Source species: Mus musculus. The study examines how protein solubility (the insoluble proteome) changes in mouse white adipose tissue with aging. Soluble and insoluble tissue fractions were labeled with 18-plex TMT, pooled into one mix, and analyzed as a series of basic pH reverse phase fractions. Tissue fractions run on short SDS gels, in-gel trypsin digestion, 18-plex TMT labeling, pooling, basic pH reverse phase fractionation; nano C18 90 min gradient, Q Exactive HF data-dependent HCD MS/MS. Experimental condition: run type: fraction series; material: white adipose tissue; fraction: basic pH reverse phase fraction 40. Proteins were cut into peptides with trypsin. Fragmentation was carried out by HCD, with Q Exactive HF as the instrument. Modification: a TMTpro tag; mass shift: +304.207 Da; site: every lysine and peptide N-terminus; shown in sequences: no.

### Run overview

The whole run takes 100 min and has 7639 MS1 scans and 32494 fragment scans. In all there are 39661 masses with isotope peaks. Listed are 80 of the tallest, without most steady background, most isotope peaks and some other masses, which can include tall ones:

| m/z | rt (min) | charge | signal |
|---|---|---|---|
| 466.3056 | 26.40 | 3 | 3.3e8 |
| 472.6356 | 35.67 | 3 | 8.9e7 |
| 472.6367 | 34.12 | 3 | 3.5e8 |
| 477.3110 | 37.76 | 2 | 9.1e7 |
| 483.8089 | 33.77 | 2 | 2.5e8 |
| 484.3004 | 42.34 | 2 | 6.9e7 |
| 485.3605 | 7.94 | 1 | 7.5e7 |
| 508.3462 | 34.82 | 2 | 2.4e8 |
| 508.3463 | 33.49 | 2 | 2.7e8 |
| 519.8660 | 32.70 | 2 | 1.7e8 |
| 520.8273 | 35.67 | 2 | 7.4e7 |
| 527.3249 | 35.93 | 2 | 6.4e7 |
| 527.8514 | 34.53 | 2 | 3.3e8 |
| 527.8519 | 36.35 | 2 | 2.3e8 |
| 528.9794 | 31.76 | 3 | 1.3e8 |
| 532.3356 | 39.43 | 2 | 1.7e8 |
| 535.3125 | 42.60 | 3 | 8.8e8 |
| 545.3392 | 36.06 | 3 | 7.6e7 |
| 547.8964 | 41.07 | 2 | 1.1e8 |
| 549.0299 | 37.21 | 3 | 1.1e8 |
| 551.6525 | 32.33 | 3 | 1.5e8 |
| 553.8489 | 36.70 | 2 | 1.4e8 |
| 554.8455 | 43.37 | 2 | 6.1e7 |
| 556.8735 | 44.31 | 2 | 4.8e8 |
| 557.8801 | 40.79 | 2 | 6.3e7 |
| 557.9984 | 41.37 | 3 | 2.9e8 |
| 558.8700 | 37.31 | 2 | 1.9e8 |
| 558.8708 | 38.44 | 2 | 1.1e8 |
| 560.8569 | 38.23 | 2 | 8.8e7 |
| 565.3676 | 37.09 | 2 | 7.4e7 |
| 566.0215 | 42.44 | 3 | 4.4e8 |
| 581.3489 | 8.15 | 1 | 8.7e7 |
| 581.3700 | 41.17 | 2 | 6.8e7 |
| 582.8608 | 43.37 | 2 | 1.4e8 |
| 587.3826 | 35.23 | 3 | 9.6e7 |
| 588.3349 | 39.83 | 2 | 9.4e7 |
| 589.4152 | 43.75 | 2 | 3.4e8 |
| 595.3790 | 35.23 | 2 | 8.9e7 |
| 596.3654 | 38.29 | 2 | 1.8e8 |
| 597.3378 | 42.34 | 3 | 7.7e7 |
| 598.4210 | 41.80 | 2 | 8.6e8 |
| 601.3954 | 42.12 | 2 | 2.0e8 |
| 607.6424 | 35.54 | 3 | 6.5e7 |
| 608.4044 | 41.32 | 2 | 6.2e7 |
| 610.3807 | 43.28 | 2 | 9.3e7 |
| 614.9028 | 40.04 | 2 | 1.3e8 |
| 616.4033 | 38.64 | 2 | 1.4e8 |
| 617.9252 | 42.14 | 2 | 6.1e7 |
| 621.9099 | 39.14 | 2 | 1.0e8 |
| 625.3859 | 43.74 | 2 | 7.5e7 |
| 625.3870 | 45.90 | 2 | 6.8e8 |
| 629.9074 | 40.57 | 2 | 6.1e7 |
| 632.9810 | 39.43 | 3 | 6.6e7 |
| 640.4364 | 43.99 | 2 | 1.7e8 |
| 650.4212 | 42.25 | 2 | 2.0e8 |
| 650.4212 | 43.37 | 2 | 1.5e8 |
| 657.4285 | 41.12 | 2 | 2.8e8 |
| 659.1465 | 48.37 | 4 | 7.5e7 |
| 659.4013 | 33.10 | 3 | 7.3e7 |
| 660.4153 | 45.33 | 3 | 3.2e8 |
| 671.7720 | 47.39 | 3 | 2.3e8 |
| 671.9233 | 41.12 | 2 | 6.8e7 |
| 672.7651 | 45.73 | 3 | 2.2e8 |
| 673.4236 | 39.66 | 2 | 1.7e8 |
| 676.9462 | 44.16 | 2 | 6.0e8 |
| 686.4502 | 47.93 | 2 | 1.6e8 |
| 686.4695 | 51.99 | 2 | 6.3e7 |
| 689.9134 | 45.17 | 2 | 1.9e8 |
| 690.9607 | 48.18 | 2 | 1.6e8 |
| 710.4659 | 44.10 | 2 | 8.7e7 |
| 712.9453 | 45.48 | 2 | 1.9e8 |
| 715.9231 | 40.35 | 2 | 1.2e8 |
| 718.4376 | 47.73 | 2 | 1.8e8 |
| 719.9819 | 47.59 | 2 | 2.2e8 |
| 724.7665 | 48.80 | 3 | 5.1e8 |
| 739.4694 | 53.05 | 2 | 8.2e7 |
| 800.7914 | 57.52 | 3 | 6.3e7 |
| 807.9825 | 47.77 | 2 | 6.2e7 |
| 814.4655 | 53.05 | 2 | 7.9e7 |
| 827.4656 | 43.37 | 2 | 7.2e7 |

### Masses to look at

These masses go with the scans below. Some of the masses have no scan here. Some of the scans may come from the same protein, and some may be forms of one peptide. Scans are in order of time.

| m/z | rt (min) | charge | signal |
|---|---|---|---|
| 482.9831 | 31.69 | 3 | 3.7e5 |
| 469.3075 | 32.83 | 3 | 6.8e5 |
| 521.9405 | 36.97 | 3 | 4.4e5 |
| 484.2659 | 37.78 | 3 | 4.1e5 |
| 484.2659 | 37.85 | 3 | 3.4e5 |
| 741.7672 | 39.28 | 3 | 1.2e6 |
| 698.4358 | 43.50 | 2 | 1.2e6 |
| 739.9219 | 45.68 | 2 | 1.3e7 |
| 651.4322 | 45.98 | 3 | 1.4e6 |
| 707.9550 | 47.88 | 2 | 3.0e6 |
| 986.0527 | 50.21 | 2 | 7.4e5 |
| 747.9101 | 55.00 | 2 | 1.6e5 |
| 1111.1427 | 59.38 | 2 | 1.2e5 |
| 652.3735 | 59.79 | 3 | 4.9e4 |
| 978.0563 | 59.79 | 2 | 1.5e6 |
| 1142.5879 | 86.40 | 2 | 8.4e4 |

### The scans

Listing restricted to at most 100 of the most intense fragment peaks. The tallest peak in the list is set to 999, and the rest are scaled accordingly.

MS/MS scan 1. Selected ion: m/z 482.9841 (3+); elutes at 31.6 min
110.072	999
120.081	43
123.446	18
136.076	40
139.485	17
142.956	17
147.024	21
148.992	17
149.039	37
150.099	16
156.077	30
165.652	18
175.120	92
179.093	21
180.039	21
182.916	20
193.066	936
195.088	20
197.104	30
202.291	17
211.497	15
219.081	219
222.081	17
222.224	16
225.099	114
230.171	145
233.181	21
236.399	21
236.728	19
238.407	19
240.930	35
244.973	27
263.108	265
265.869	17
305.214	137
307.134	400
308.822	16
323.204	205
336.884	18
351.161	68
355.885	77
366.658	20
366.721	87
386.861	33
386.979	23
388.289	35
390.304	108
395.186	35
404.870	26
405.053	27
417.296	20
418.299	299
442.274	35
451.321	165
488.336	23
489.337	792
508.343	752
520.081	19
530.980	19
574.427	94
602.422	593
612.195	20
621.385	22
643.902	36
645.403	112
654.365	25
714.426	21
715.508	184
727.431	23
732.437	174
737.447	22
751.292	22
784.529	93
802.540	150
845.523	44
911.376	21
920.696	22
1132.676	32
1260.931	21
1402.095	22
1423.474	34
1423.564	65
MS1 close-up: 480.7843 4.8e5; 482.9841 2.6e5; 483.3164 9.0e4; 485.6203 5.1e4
Top candidate: IAIISHGK
Confidence: secure
Alternatives: none found
Protein: Phospholipid-transporting ATPase ABCA1 (Abca1, P41233) (or a close relative)
Peaks accounted for: 110.072 is imm(H), 489.337 is b2, 508.343 is y2, 602.422 is b3, 418.299 is b1, 323.204 is y3++, 715.508 is b4, 732.437 is y4, 451.321 is y1, 802.540 is b5, 305.214 is whole tag, 225.099 is int. SH, 645.403 is y3, 390.304 is a1, 574.427 is a3, 784.529 is b5-H2O, 366.721 is y4++, 845.523 is y5, 197.104 is int. SH-CO, 714.426 is y4-H2O, 195.088 is int. HG

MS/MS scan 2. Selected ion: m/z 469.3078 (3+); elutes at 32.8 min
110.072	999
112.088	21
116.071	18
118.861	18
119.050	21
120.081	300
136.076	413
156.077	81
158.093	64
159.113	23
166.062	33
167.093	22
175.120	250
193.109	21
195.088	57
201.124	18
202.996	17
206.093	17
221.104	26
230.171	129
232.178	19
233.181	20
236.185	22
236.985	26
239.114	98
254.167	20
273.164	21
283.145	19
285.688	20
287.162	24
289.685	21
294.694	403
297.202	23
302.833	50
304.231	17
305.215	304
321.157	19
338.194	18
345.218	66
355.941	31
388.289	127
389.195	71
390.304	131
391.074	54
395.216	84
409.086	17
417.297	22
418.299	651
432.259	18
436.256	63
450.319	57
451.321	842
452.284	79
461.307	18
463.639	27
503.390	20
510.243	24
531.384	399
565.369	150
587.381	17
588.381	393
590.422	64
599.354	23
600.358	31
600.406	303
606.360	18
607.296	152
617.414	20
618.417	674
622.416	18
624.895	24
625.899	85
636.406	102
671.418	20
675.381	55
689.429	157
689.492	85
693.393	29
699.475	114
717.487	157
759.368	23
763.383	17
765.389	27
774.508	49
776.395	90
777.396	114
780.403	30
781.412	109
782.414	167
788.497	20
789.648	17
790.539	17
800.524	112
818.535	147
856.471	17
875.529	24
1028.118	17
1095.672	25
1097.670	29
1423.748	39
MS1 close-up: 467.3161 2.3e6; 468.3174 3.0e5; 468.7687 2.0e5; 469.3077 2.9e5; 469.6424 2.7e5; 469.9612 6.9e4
Top candidate: LLSVTHK
Confidence: secure
Alternatives: none found
Protein: von Willebrand factor A domain-containing protein 8 (Vwa8, Q8CC88)
Peaks accounted for: 110.072 is imm(H), 451.321 is y1, 618.417 is b3, 418.299 is b1, 294.694 is y2++, 531.384 is b2, 588.381 is y2, 305.215 is whole tag, 600.406 is b3-H2O, 689.429 is y3, 717.487 is b4, 818.535 is b5, 390.304 is a1, 699.475 is b4-H2O, 800.524 is b5-H2O, 239.114 is int. TH, 689.492 is a4, 345.218 is y3++, 590.422 is a3, 221.104 is int. TH-H2O, 875.529 is y5, 503.390 is a2, 788.497 is y4, 671.418 is y3-H2O, 201.124 is int. LS, 790.539 is a5

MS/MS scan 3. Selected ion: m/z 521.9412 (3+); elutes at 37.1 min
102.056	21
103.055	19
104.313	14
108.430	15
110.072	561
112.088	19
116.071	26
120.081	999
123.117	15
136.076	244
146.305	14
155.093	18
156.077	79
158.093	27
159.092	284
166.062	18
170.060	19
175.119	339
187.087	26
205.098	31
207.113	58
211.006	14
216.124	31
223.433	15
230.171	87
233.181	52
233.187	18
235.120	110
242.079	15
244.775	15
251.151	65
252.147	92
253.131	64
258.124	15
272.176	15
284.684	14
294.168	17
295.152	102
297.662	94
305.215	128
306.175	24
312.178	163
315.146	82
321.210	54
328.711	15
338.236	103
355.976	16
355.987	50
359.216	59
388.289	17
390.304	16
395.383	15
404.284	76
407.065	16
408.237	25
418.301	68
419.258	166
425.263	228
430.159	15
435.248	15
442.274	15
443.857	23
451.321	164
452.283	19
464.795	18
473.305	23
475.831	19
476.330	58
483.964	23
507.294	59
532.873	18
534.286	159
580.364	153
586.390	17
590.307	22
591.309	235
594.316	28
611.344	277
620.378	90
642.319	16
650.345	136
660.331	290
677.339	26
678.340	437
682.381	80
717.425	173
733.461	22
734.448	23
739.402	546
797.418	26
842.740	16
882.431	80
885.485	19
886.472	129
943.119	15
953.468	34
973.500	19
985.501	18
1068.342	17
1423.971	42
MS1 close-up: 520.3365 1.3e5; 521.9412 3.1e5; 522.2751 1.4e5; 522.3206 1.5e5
Top candidate: NDGSFGAWLHR
Confidence: secure
Alternatives: none found
Protein: Complement C4-B (C4b, P01029)
Peaks accounted for: 120.081 is imm(F), 110.072 is imm(H), 739.402 is y6, 678.340 is b4, 175.119 is y1, 660.331 is b4-H2O, 159.092 is imm(W), 611.344 is y4, 591.309 is b3, 425.263 is y3, 419.258 is b1, 312.178 is y2, 534.286 is b2, 650.345 is a4, 886.472 is y7, 305.215 is whole tag, 295.152 is y2-NH3, 297.662 is y4-NH3++, 315.146 is int. GAW, 882.431 is b6, 682.381 is y5, 251.151 is int. LH, 953.468 is b7, 205.098 is int. FG, 594.316 is y4-NH3, 158.093 is y1-NH3, 408.237 is y3-NH3, 306.175 is y4++, 112.088 is imm(R-NH3), 973.500 is y8, 294.168 is y2-H2O, 258.124 is int. AW

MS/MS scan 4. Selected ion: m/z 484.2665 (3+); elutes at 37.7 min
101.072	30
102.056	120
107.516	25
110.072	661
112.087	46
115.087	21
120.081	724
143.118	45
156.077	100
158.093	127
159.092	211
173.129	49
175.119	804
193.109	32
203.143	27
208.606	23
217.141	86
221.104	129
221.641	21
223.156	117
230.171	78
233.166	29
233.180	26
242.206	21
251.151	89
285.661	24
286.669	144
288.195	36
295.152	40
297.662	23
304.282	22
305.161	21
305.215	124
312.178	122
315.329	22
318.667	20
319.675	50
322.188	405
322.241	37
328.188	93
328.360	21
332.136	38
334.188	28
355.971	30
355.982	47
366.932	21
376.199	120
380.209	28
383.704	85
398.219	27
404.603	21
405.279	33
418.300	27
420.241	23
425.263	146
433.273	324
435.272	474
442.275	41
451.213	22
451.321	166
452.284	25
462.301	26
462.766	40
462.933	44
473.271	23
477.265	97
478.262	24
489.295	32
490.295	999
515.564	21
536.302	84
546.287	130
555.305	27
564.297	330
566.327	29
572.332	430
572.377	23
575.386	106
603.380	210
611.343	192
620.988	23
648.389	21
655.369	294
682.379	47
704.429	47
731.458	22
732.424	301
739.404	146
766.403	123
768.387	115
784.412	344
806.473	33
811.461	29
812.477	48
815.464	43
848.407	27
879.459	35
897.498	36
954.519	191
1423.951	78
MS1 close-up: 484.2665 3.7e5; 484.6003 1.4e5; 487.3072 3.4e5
Top candidate: QGIEM(+15.99)HLFR
Confidence: secure
Alternatives: none found
Protein: Beta-2-syntrophin (Sntb2, Q61235)
Peaks accounted for: 490.295 is b2, 175.119 is y1, 120.081 is imm(F), 110.072 is imm(H), 435.272 is y3, 572.332 is y4, 322.188 is y2, 784.412 is y6-CH4SO, 433.273 is b1, 732.424 is b4, 655.369 is y5-CH4SO, 603.380 is b3, 954.519 is y8-CH4SO, 286.669 is y4++, 158.093 is y1-NH3, 305.215 is whole tag, 102.056 is imm(E), 223.156 is int. HL-CO, 575.386 is a3, 251.151 is int. HL, 704.429 is a4, 112.087 is imm(R-NH3), 462.933 is precursor-CH4SO+++, 815.464 is b5-CH4SO, 897.498 is y7-CH4SO, 879.459 is b5, 405.279 is a1, 101.072 is imm(Q), 848.407 is y6, 398.219 is int. HLF, 555.305 is y4-NH3, 462.301 is a2, 478.262 is precursor-H2O+++, 473.271 is b2-NH3, 305.161 is y2-NH3

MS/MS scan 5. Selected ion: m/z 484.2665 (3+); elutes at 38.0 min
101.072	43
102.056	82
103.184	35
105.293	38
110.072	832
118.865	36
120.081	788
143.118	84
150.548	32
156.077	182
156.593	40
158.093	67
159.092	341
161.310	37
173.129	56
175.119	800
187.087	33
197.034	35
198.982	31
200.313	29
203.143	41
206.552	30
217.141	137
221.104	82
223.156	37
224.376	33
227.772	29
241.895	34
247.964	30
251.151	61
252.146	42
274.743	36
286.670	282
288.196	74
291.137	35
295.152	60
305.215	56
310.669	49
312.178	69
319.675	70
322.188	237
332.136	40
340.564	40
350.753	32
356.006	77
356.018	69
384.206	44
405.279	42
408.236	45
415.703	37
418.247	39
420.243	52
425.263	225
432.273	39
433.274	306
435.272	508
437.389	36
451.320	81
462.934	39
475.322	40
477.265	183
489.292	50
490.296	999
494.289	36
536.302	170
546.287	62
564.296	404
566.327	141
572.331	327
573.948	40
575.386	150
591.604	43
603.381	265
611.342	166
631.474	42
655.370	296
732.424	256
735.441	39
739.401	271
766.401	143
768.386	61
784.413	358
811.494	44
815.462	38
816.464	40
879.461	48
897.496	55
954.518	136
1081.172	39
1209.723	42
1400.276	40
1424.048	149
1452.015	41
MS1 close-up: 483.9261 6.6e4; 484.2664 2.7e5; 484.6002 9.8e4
The same precursor as scan 4 and at about the same time. The peaks in common include scan 4's b3, b4, b5, y1, y2, y3, y4 and y4++.
Top candidate: QGIEM(+15.99)HLFR
Confidence: secure
Alternatives: none found
Protein: Beta-2-syntrophin (Sntb2, Q61235)
Peaks accounted for: 490.296 is b2, 110.072 is imm(H), 175.119 is y1, 120.081 is imm(F), 435.272 is y3, 784.413 is y6-CH4SO, 572.331 is y4, 433.274 is b1, 655.370 is y5-CH4SO, 286.670 is y4++, 603.381 is b3, 732.424 is b4, 322.188 is y2, 575.386 is a3, 954.518 is y8-CH4SO, 102.056 is imm(E), 158.093 is y1-NH3, 251.151 is int. HL, 305.215 is whole tag, 897.496 is y7-CH4SO, 879.461 is b5, 101.072 is imm(Q), 405.279 is a1, 418.247 is y3-NH3, 462.934 is precursor-CH4SO+++, 815.462 is b5-CH4SO, 415.703 is y6-H2O++, 223.156 is int. HL-CO

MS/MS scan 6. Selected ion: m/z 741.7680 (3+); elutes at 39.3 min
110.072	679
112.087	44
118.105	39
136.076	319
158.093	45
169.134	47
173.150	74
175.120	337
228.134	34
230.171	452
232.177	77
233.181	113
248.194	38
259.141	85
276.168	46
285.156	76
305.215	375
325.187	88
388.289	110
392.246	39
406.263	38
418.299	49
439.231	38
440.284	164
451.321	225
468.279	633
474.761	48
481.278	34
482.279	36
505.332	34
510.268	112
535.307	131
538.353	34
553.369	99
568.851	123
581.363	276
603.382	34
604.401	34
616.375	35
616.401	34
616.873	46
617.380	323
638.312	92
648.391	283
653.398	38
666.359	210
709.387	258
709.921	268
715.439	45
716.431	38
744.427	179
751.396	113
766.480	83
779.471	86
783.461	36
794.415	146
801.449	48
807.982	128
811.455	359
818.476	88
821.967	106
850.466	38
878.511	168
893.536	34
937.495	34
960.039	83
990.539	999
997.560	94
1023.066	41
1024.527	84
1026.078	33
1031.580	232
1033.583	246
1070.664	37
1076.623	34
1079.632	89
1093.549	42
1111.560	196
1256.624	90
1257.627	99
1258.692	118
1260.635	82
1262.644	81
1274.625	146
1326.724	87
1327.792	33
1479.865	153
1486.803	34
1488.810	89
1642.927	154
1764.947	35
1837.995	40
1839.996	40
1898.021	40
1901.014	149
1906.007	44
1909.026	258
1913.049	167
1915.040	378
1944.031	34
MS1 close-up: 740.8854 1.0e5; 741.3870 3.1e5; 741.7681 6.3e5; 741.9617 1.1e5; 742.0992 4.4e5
Top candidate: YIYGKPVQGVAYTR
Confidence: secure
Alternatives: none found
Protein: Complement C4-B (C4b, P01029) (or a close relative)
Peaks accounted for: 990.539 is y9, 468.279 is b1, 305.215 is whole tag, 175.120 is y1, 617.380 is b5++, 136.076 is imm(Y), 581.363 is b2, 666.359 is y6, 744.427 is b3, 878.511 is y13++, 440.284 is a1, 1642.927 is y12, 1479.865 is y11, 794.415 is y7, 807.982 is b9++, 510.268 is y4, 821.967 is y12++, 553.369 is a2, 325.187 is int. PVQ, 779.471 is b8++, 259.141 is y2-NH3, 766.480 is int. IYGK, 285.156 is int. VQG, 801.449 is b4, 276.168 is y2, 715.439 is b7++, 158.093 is y1-NH3, 112.087 is imm(R-NH3), 653.398 is int. YGK, 439.231 is y3, 716.431 is a3, 481.278 is int. PVQGV, 228.134 is int. GVA

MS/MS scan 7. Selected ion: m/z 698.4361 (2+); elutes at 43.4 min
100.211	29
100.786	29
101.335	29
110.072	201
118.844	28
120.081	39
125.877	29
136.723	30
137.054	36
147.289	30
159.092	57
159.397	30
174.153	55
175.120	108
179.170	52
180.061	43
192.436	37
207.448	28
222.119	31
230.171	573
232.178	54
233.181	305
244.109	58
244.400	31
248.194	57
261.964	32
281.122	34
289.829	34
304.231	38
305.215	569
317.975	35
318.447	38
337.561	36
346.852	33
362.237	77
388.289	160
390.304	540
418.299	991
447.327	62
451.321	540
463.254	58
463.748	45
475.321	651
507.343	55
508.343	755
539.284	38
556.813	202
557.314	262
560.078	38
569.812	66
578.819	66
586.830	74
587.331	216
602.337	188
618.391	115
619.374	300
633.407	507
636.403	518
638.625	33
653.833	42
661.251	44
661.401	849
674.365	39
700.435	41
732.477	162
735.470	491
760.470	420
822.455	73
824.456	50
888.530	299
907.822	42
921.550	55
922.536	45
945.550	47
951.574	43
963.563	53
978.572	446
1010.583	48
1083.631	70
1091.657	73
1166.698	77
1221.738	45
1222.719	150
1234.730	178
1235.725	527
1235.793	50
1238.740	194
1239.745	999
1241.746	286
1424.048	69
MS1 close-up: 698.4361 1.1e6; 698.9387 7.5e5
Top candidate: LGWVQGK
Confidence: secure
Alternatives: none found
Protein: Carboxylesterase 5A (Ces5a, Q6AW46)
Peaks accounted for: 418.299 is b1, 661.401 is b3, 508.343 is y2, 475.321 is b2, 305.215 is whole tag, 390.304 is a1, 451.321 is y1, 636.403 is y3, 633.407 is a3, 735.470 is y4, 978.572 is y6, 760.470 is b4, 619.374 is y3-NH3, 888.530 is b5, 732.477 is a4, 618.391 is y3-H2O, 447.327 is a2, 244.109 is int. GW, 159.092 is imm(W), 921.550 is y5, 945.550 is b6

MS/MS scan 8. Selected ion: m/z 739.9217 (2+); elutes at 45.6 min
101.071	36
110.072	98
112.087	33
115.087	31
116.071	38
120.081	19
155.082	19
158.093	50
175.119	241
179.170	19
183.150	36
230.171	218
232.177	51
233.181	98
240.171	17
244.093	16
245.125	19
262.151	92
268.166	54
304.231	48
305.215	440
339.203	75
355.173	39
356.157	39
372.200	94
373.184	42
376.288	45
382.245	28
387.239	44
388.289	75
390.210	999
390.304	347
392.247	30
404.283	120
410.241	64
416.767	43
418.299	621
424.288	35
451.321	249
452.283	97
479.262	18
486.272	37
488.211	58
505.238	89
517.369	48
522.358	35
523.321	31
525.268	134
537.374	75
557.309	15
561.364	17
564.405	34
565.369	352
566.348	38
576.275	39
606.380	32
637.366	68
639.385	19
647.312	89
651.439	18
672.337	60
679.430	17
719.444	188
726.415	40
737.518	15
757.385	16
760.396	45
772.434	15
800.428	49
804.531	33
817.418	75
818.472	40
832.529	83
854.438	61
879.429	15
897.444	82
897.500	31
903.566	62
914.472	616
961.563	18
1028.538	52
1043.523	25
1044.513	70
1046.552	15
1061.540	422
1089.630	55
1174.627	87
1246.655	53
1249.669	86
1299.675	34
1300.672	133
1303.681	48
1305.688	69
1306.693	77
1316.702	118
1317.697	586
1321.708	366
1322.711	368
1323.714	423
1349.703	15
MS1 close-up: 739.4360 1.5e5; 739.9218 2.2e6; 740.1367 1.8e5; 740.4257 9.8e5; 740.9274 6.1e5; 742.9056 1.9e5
Top candidate: IFPGLAADQSR
Confidence: secure
Alternatives: none found
Protein: Beta-2-syntrophin (Sntb2, Q61235)
Peaks accounted for: 390.210 is y3, 418.299 is b1, 914.472 is y9, 305.215 is whole tag, 1061.540 is y10, 565.369 is b2, 390.304 is a1, 175.119 is y1, 719.444 is b4, 525.268 is int. PGLAAD, 372.200 is y3-H2O, 262.151 is y2, 505.238 is y4, 647.312 is y6, 832.529 is b5, 897.444 is y9-NH3, 817.418 is y8, 339.203 is int. PGLA, 537.374 is a2, 1044.513 is y10-NH3, 410.241 is int. PGLAA, 903.566 is b6, 488.211 is y4-NH3, 1089.630 is b8, 268.166 is int. PGL, 158.093 is y1-NH3, 760.396 is y7, 373.184 is y3-NH3, 576.275 is y5, 101.071 is imm(Q), 804.531 is a5, 112.087 is imm(R-NH3), 1043.523 is y10-H2O, 155.082 is int. PG, 120.081 is imm(F), 245.125 is y2-NH3, 244.093 is int. DQ

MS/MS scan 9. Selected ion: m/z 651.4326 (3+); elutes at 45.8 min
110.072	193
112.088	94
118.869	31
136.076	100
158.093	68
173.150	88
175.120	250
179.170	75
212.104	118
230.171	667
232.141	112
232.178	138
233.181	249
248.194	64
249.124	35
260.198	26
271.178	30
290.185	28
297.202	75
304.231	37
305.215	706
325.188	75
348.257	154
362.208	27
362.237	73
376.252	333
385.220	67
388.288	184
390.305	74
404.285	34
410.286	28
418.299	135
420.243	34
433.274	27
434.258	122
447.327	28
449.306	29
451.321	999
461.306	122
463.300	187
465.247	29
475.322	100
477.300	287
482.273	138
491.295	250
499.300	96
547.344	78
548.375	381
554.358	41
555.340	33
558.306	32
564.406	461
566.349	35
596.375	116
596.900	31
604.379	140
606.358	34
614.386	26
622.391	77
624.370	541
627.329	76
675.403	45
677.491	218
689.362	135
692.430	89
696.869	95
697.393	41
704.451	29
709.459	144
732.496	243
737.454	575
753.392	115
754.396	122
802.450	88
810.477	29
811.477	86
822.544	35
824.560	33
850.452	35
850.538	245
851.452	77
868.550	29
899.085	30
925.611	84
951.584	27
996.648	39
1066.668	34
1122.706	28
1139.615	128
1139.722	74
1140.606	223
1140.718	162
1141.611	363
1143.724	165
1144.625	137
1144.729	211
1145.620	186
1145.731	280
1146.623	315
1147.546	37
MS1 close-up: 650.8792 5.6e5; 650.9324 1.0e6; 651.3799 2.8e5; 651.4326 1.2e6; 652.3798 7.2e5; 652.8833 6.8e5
Top candidate: ELQKLPALK
Confidence: probable
Alternatives: none found
Protein: Serine/threonine-protein phosphatase 2A 56 kDa regulatory subunit (Ppp2r5d, Q7TNL5)
Peaks accounted for: 451.321 is y1, 305.215 is whole tag, 564.406 is y2, 732.496 is y4, 434.258 is b1, 547.344 is b2, 675.403 is b3, 554.358 is b4++

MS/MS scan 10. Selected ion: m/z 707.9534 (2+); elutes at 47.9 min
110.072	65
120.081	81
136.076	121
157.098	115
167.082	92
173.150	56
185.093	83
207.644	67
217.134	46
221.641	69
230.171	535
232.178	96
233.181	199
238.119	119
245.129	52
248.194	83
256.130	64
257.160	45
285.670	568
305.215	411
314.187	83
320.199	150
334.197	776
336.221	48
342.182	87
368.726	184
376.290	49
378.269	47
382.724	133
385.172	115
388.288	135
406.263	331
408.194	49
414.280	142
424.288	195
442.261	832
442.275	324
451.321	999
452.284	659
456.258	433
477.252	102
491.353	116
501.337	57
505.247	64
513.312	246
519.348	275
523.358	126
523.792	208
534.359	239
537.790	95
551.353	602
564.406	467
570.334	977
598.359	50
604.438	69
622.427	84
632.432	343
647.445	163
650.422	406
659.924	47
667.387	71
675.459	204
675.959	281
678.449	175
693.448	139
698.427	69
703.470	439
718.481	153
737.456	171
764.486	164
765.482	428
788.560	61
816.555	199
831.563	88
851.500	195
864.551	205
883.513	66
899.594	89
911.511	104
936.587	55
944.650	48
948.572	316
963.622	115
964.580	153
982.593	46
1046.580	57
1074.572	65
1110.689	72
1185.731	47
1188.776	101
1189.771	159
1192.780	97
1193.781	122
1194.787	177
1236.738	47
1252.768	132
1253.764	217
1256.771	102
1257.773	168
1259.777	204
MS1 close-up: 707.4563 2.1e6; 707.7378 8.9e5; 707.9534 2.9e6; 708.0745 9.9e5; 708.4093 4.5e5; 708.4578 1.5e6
Top candidate: FVVSNLK
Confidence: secure
Alternatives: none found
Protein: Interferon-induced 35 kDa protein homolog (Ifi35, Q9D8C4)
Peaks accounted for: 451.321 is y1, 452.284 is b1, 551.353 is b2, 564.406 is y2, 765.482 is y4, 305.215 is whole tag, 650.422 is b3, 864.551 is y5, 424.288 is a1, 851.500 is b5, 678.449 is y3, 737.456 is b4, 964.580 is b6, 523.358 is a2, 963.622 is y6, 622.427 is a3, 120.081 is imm(F), 936.587 is a6
Another precursor seems to contribute: HAGPPFYVPSAELK (3+, m/z 707.74): 513.312 is b2, 570.334 is b3, 667.387 is b4, 693.448 is y3, 764.486 is y4, 911.511 is b6, 948.572 is y6, 1074.572 is b7

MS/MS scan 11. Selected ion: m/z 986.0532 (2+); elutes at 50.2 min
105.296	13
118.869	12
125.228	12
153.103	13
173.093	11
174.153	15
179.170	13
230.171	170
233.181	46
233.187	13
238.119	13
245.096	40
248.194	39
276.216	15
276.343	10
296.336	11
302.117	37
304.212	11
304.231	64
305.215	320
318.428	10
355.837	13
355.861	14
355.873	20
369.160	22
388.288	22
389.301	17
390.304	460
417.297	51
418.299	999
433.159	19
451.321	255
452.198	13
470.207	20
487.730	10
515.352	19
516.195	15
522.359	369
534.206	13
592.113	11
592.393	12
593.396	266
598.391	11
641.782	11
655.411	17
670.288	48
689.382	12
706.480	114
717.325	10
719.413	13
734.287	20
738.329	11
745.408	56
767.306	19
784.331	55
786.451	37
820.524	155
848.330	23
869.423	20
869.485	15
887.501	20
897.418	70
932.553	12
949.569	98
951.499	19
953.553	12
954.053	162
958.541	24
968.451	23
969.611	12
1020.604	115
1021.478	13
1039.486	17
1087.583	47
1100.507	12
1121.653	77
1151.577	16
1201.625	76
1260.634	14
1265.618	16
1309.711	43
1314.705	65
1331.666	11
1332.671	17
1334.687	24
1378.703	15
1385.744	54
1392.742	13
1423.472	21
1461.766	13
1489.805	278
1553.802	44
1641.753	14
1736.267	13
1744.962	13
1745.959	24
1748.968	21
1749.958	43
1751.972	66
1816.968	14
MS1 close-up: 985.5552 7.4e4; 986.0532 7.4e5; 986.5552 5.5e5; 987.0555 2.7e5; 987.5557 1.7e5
Top candidate: LPM(+15.99)GMTAENLAAK
Confidence: secure
Alternatives: none found
Protein: 3-ketoacyl-CoA thiolase, mitochondrial (Acaa2, Q8BWT1)
Peaks accounted for: 418.299 is b1, 390.304 is a1, 522.359 is y2, 305.215 is whole tag, 1489.805 is y12-CH4SO, 593.396 is y3, 451.321 is y1, 954.053 is precursor-CH4SO++, 820.524 is y5, 1020.604 is y7, 706.480 is y4, 949.569 is y6, 1121.653 is y8, 1201.625 is b9-CH4SO, 1314.705 is b10-CH4SO, 1385.744 is b11-CH4SO, 1087.583 is b8-CH4SO, 1553.802 is y12, 1309.711 is y10, 245.096 is int. PM(+15.99), 786.451 is b5-CH4SO, 302.117 is int. PM(+15.99)G, 958.541 is b7-CH4SO, 887.501 is b6-CH4SO, 433.159 is int. PM(+15.99)GM, 515.352 is b2, 951.499 is b6, 655.411 is b4-CH4SO, 1265.618 is b9, 1151.577 is b8, 1378.703 is b10, 719.413 is b4, 534.206 is int. PM(+15.99)GMT, 1392.742 is y11-CH4SO, 598.391 is b3-CH4SO, 173.093 is int. TA

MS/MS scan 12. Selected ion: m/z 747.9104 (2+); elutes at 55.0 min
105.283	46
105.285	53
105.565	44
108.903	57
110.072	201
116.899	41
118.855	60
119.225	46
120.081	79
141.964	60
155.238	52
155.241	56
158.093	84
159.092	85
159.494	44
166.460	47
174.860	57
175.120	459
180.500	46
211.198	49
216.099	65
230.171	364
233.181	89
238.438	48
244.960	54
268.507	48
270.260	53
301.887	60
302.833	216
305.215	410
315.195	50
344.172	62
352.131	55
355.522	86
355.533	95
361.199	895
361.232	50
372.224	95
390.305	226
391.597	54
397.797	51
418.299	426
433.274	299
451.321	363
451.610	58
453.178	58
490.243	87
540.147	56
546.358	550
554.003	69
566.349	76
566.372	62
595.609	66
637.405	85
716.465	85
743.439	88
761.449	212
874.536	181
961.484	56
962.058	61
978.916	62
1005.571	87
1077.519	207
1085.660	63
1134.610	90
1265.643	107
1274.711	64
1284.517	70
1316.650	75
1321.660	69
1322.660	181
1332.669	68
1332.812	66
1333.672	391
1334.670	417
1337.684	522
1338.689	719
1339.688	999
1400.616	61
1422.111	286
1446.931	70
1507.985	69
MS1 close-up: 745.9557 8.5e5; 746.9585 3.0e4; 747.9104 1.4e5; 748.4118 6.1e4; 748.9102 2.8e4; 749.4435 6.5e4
Top candidate: LQQSLMEWR
Confidence: secure
Alternatives: none found
Protein: von Willebrand factor A domain-containing protein 8 (Vwa8, Q8CC88)
Peaks accounted for: 361.199 is y2, 546.358 is b2, 175.120 is y1, 418.299 is b1, 305.215 is whole tag, 390.305 is a1, 761.449 is b4, 1077.519 is y8, 874.536 is b5, 1134.610 is b7, 743.439 is b4-H2O, 1005.571 is b6, 490.243 is y3, 159.092 is imm(W), 158.093 is y1-NH3, 344.172 is y2-NH3

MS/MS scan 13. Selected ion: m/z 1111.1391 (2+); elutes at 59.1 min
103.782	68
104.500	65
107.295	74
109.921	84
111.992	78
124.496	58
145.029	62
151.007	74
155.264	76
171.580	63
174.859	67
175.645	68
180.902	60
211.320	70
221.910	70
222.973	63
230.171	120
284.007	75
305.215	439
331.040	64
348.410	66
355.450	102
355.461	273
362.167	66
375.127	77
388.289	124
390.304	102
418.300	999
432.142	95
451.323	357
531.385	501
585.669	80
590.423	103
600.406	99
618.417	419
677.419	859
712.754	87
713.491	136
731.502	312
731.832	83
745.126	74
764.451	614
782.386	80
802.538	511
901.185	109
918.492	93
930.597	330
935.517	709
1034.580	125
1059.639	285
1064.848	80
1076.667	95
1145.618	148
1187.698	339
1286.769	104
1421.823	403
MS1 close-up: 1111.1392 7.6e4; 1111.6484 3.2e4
Top candidate: ILSLAQEQVGNSPEK
Confidence: secure
Alternatives: none found
Protein: Complement C4-B (C4b, P01029) (or a close relative)
Peaks accounted for: 418.300 is b1, 677.419 is y3, 935.517 is y6, 764.451 is y4, 802.538 is b5, 531.385 is b2, 305.215 is whole tag, 618.417 is b3, 451.323 is y1, 1187.698 is b8, 930.597 is b6, 731.502 is b4, 1059.639 is b7, 1145.618 is y8-NH3, 713.491 is b4-H2O, 1034.580 is y7, 1286.769 is b9, 590.423 is a3, 390.304 is a1, 600.406 is b3-H2O, 918.492 is y6-NH3

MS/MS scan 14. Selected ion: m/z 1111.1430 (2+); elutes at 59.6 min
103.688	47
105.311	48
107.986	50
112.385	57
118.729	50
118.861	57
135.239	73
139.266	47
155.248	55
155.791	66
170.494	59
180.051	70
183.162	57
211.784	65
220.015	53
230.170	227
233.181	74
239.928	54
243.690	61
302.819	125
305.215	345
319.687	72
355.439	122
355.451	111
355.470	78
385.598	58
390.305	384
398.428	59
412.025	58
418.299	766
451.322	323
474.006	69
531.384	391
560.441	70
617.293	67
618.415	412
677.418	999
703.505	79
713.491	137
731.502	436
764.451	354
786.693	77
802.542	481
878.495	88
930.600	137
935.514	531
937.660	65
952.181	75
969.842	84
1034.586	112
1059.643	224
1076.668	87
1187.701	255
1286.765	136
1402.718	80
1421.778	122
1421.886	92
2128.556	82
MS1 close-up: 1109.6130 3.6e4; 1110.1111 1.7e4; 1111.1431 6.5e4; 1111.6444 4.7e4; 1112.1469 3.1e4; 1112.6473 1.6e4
Same precursor as scan 13 and at about the same time. The peaks in common include that scan's b7, b8, b9, y1, y3, y4, y6 and y7.
Top candidate: ILSLAQEQVGNSPEK
Confidence: secure
Alternatives: none found
Protein: Complement C4-B (C4b, P01029) (or a close relative)
Peaks accounted for: 677.418 is y3, 418.299 is b1, 935.514 is y6, 802.542 is b5, 731.502 is b4, 618.415 is b3, 531.384 is b2, 390.305 is a1, 764.451 is y4, 305.215 is whole tag, 451.322 is y1, 1187.701 is b8, 1059.643 is b7, 713.491 is b4-H2O, 930.600 is b6, 1286.765 is b9, 1034.586 is y7, 878.495 is y5, 1402.718 is y10-NH3, 703.505 is a4

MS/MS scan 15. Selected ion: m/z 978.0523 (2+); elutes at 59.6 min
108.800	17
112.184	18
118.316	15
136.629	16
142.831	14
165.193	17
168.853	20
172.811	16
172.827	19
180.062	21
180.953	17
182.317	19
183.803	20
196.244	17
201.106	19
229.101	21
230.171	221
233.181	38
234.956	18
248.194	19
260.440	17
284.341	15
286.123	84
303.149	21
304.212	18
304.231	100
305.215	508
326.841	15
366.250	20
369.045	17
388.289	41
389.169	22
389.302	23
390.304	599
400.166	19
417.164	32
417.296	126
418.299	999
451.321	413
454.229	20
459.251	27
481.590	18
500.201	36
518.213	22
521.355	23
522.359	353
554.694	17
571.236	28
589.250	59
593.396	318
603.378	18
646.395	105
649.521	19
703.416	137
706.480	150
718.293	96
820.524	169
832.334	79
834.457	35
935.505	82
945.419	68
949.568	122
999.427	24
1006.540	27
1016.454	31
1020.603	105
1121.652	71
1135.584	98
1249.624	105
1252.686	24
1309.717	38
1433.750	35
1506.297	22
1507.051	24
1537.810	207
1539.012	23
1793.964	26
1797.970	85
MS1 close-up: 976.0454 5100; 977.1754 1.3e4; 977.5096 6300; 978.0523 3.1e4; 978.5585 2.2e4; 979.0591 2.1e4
Relative to scan 11, this peptide measures about 16.00 Da lighter. Shared peaks include scan 11's y2, y3, y4, y5, y6, y7, y8 and y10. Shifted by that mass: that scan's b4 to 703.416, b6 to 935.505, b8 to 1135.584, b9 to 1249.624, y12 to 1537.810.
Top candidate: LPMGMTAENLAAK
Confidence: secure
Alternatives: none found
Protein: 3-ketoacyl-CoA thiolase, mitochondrial (Acaa2, Q8BWT1)
Peaks accounted for: 418.299 is b1, 390.304 is a1, 305.215 is whole tag, 451.321 is y1, 522.359 is y2, 593.396 is y3, 1537.810 is y12, 820.524 is y5, 706.480 is y4, 703.416 is b4, 949.568 is y6, 1020.603 is y7, 646.395 is b3, 1249.624 is b9, 1135.584 is b8, 286.123 is int. PMG, 935.505 is b6, 1121.652 is y8, 589.250 is int. PMGMTA, 1309.717 is y10, 1433.750 is b11, 834.457 is b5, 417.164 is int. PMGM, 1006.540 is b7, 1252.686 is y9, 518.213 is int. PMGMT, 229.101 is int. PM, 201.106 is int. PM-CO

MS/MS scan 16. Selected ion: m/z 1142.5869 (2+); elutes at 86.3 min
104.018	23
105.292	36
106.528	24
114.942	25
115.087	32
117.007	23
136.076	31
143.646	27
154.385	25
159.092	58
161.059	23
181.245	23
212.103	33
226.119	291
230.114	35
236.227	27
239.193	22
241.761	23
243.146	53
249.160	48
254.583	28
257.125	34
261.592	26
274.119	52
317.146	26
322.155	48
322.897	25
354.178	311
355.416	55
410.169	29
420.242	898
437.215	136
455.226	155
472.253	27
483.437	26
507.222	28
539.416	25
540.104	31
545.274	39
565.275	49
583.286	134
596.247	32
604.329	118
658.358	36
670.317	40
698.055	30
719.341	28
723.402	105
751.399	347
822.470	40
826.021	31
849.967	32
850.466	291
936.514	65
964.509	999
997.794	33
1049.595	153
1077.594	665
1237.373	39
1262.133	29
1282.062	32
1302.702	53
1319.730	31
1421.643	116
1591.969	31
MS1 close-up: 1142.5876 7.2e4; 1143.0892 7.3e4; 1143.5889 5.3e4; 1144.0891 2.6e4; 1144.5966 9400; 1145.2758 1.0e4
Top candidate: DPSFVNIPQQTQSWYLG
Confidence: probable
Alternatives: none found
Protein: Nuclear factor 1 A-type (Nfia, Q02780)
Peaks accounted for: 964.509 is b6, 420.242 is b1, 1077.594 is b7, 751.399 is b4, 354.178 is int. PQQ, 226.119 is int. PQ, 850.466 is b5, 455.226 is int. PQQT, 1049.595 is a7, 583.286 is int. PQQTQ, 604.329 is b3, 723.402 is a4, 936.514 is a6, 159.092 is imm(W), 1302.702 is b9, 274.119 is int. SW, 670.317 is int. PQQTQS, 822.470 is a5, 545.274 is int. PSFVN, 658.358 is int. PSFVNI, 230.114 is int. QT, 257.125 is int. QQ, 212.103 is int. QT-H2O, 136.076 is imm(Y), 317.146 is int. TQS

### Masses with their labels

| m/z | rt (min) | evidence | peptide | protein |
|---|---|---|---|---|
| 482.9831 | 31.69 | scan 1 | IAIISHGK | Abca1 (or a close relative) |
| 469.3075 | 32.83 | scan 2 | LLSVTHK | Vwa8 |
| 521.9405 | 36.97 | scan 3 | NDGSFGAWLHR | C4b |
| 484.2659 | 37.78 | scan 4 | QGIEM(+15.99)HLFR | Sntb2 |
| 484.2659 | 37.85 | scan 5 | QGIEM(+15.99)HLFR | Sntb2 |
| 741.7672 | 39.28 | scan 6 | YIYGKPVQGVAYTR | C4b (or a close relative) |
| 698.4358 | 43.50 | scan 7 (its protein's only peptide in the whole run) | LGWVQGK | Ces5a (rests on one peptide) |
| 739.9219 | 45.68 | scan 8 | IFPGLAADQSR | Sntb2 |
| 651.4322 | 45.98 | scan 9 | ELQKLPALK | Ppp2r5d |
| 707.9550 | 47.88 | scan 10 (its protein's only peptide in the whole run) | FVVSNLK | Ifi35 (rests on one peptide) |
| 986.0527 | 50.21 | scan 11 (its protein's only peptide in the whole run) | LPM(+15.99)GMTAENLAAK | Acaa2 (rests on one peptide) |
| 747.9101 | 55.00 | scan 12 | LQQSLMEWR | Vwa8 |
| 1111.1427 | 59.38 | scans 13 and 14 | ILSLAQEQVGNSPEK | C4b (or a close relative) |
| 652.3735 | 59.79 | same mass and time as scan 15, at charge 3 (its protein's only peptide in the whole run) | LPMGMTAENLAAK | Acaa2 (rests on one peptide) |
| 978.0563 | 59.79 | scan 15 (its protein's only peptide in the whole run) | LPMGMTAENLAAK | Acaa2 (rests on one peptide) |
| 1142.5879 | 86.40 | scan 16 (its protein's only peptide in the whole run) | DPSFVNIPQQTQSWYLG | Nfia (rests on one peptide) |

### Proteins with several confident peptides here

- Scans 2 and 12: 2 peptides of von Willebrand factor A domain-containing protein 8 (Vwa8, Q8CC88). These scans cover residues 634-640 and 1517-1525 of its 1905 residues.
- Scans 3, 6, 13 and 14: 3 peptides of Complement C4-B (C4b, P01029). These scans cover residues 268-281, 1058-1068 and 1081-1095 of its 1738 residues. 2 of the peptides could also come from a close relative.
- Scans 4, 5 and 8: 2 peptides of Beta-2-syntrophin (Sntb2, Q61235). These scans cover residues 125-135 and 390-398 of its 520 residues.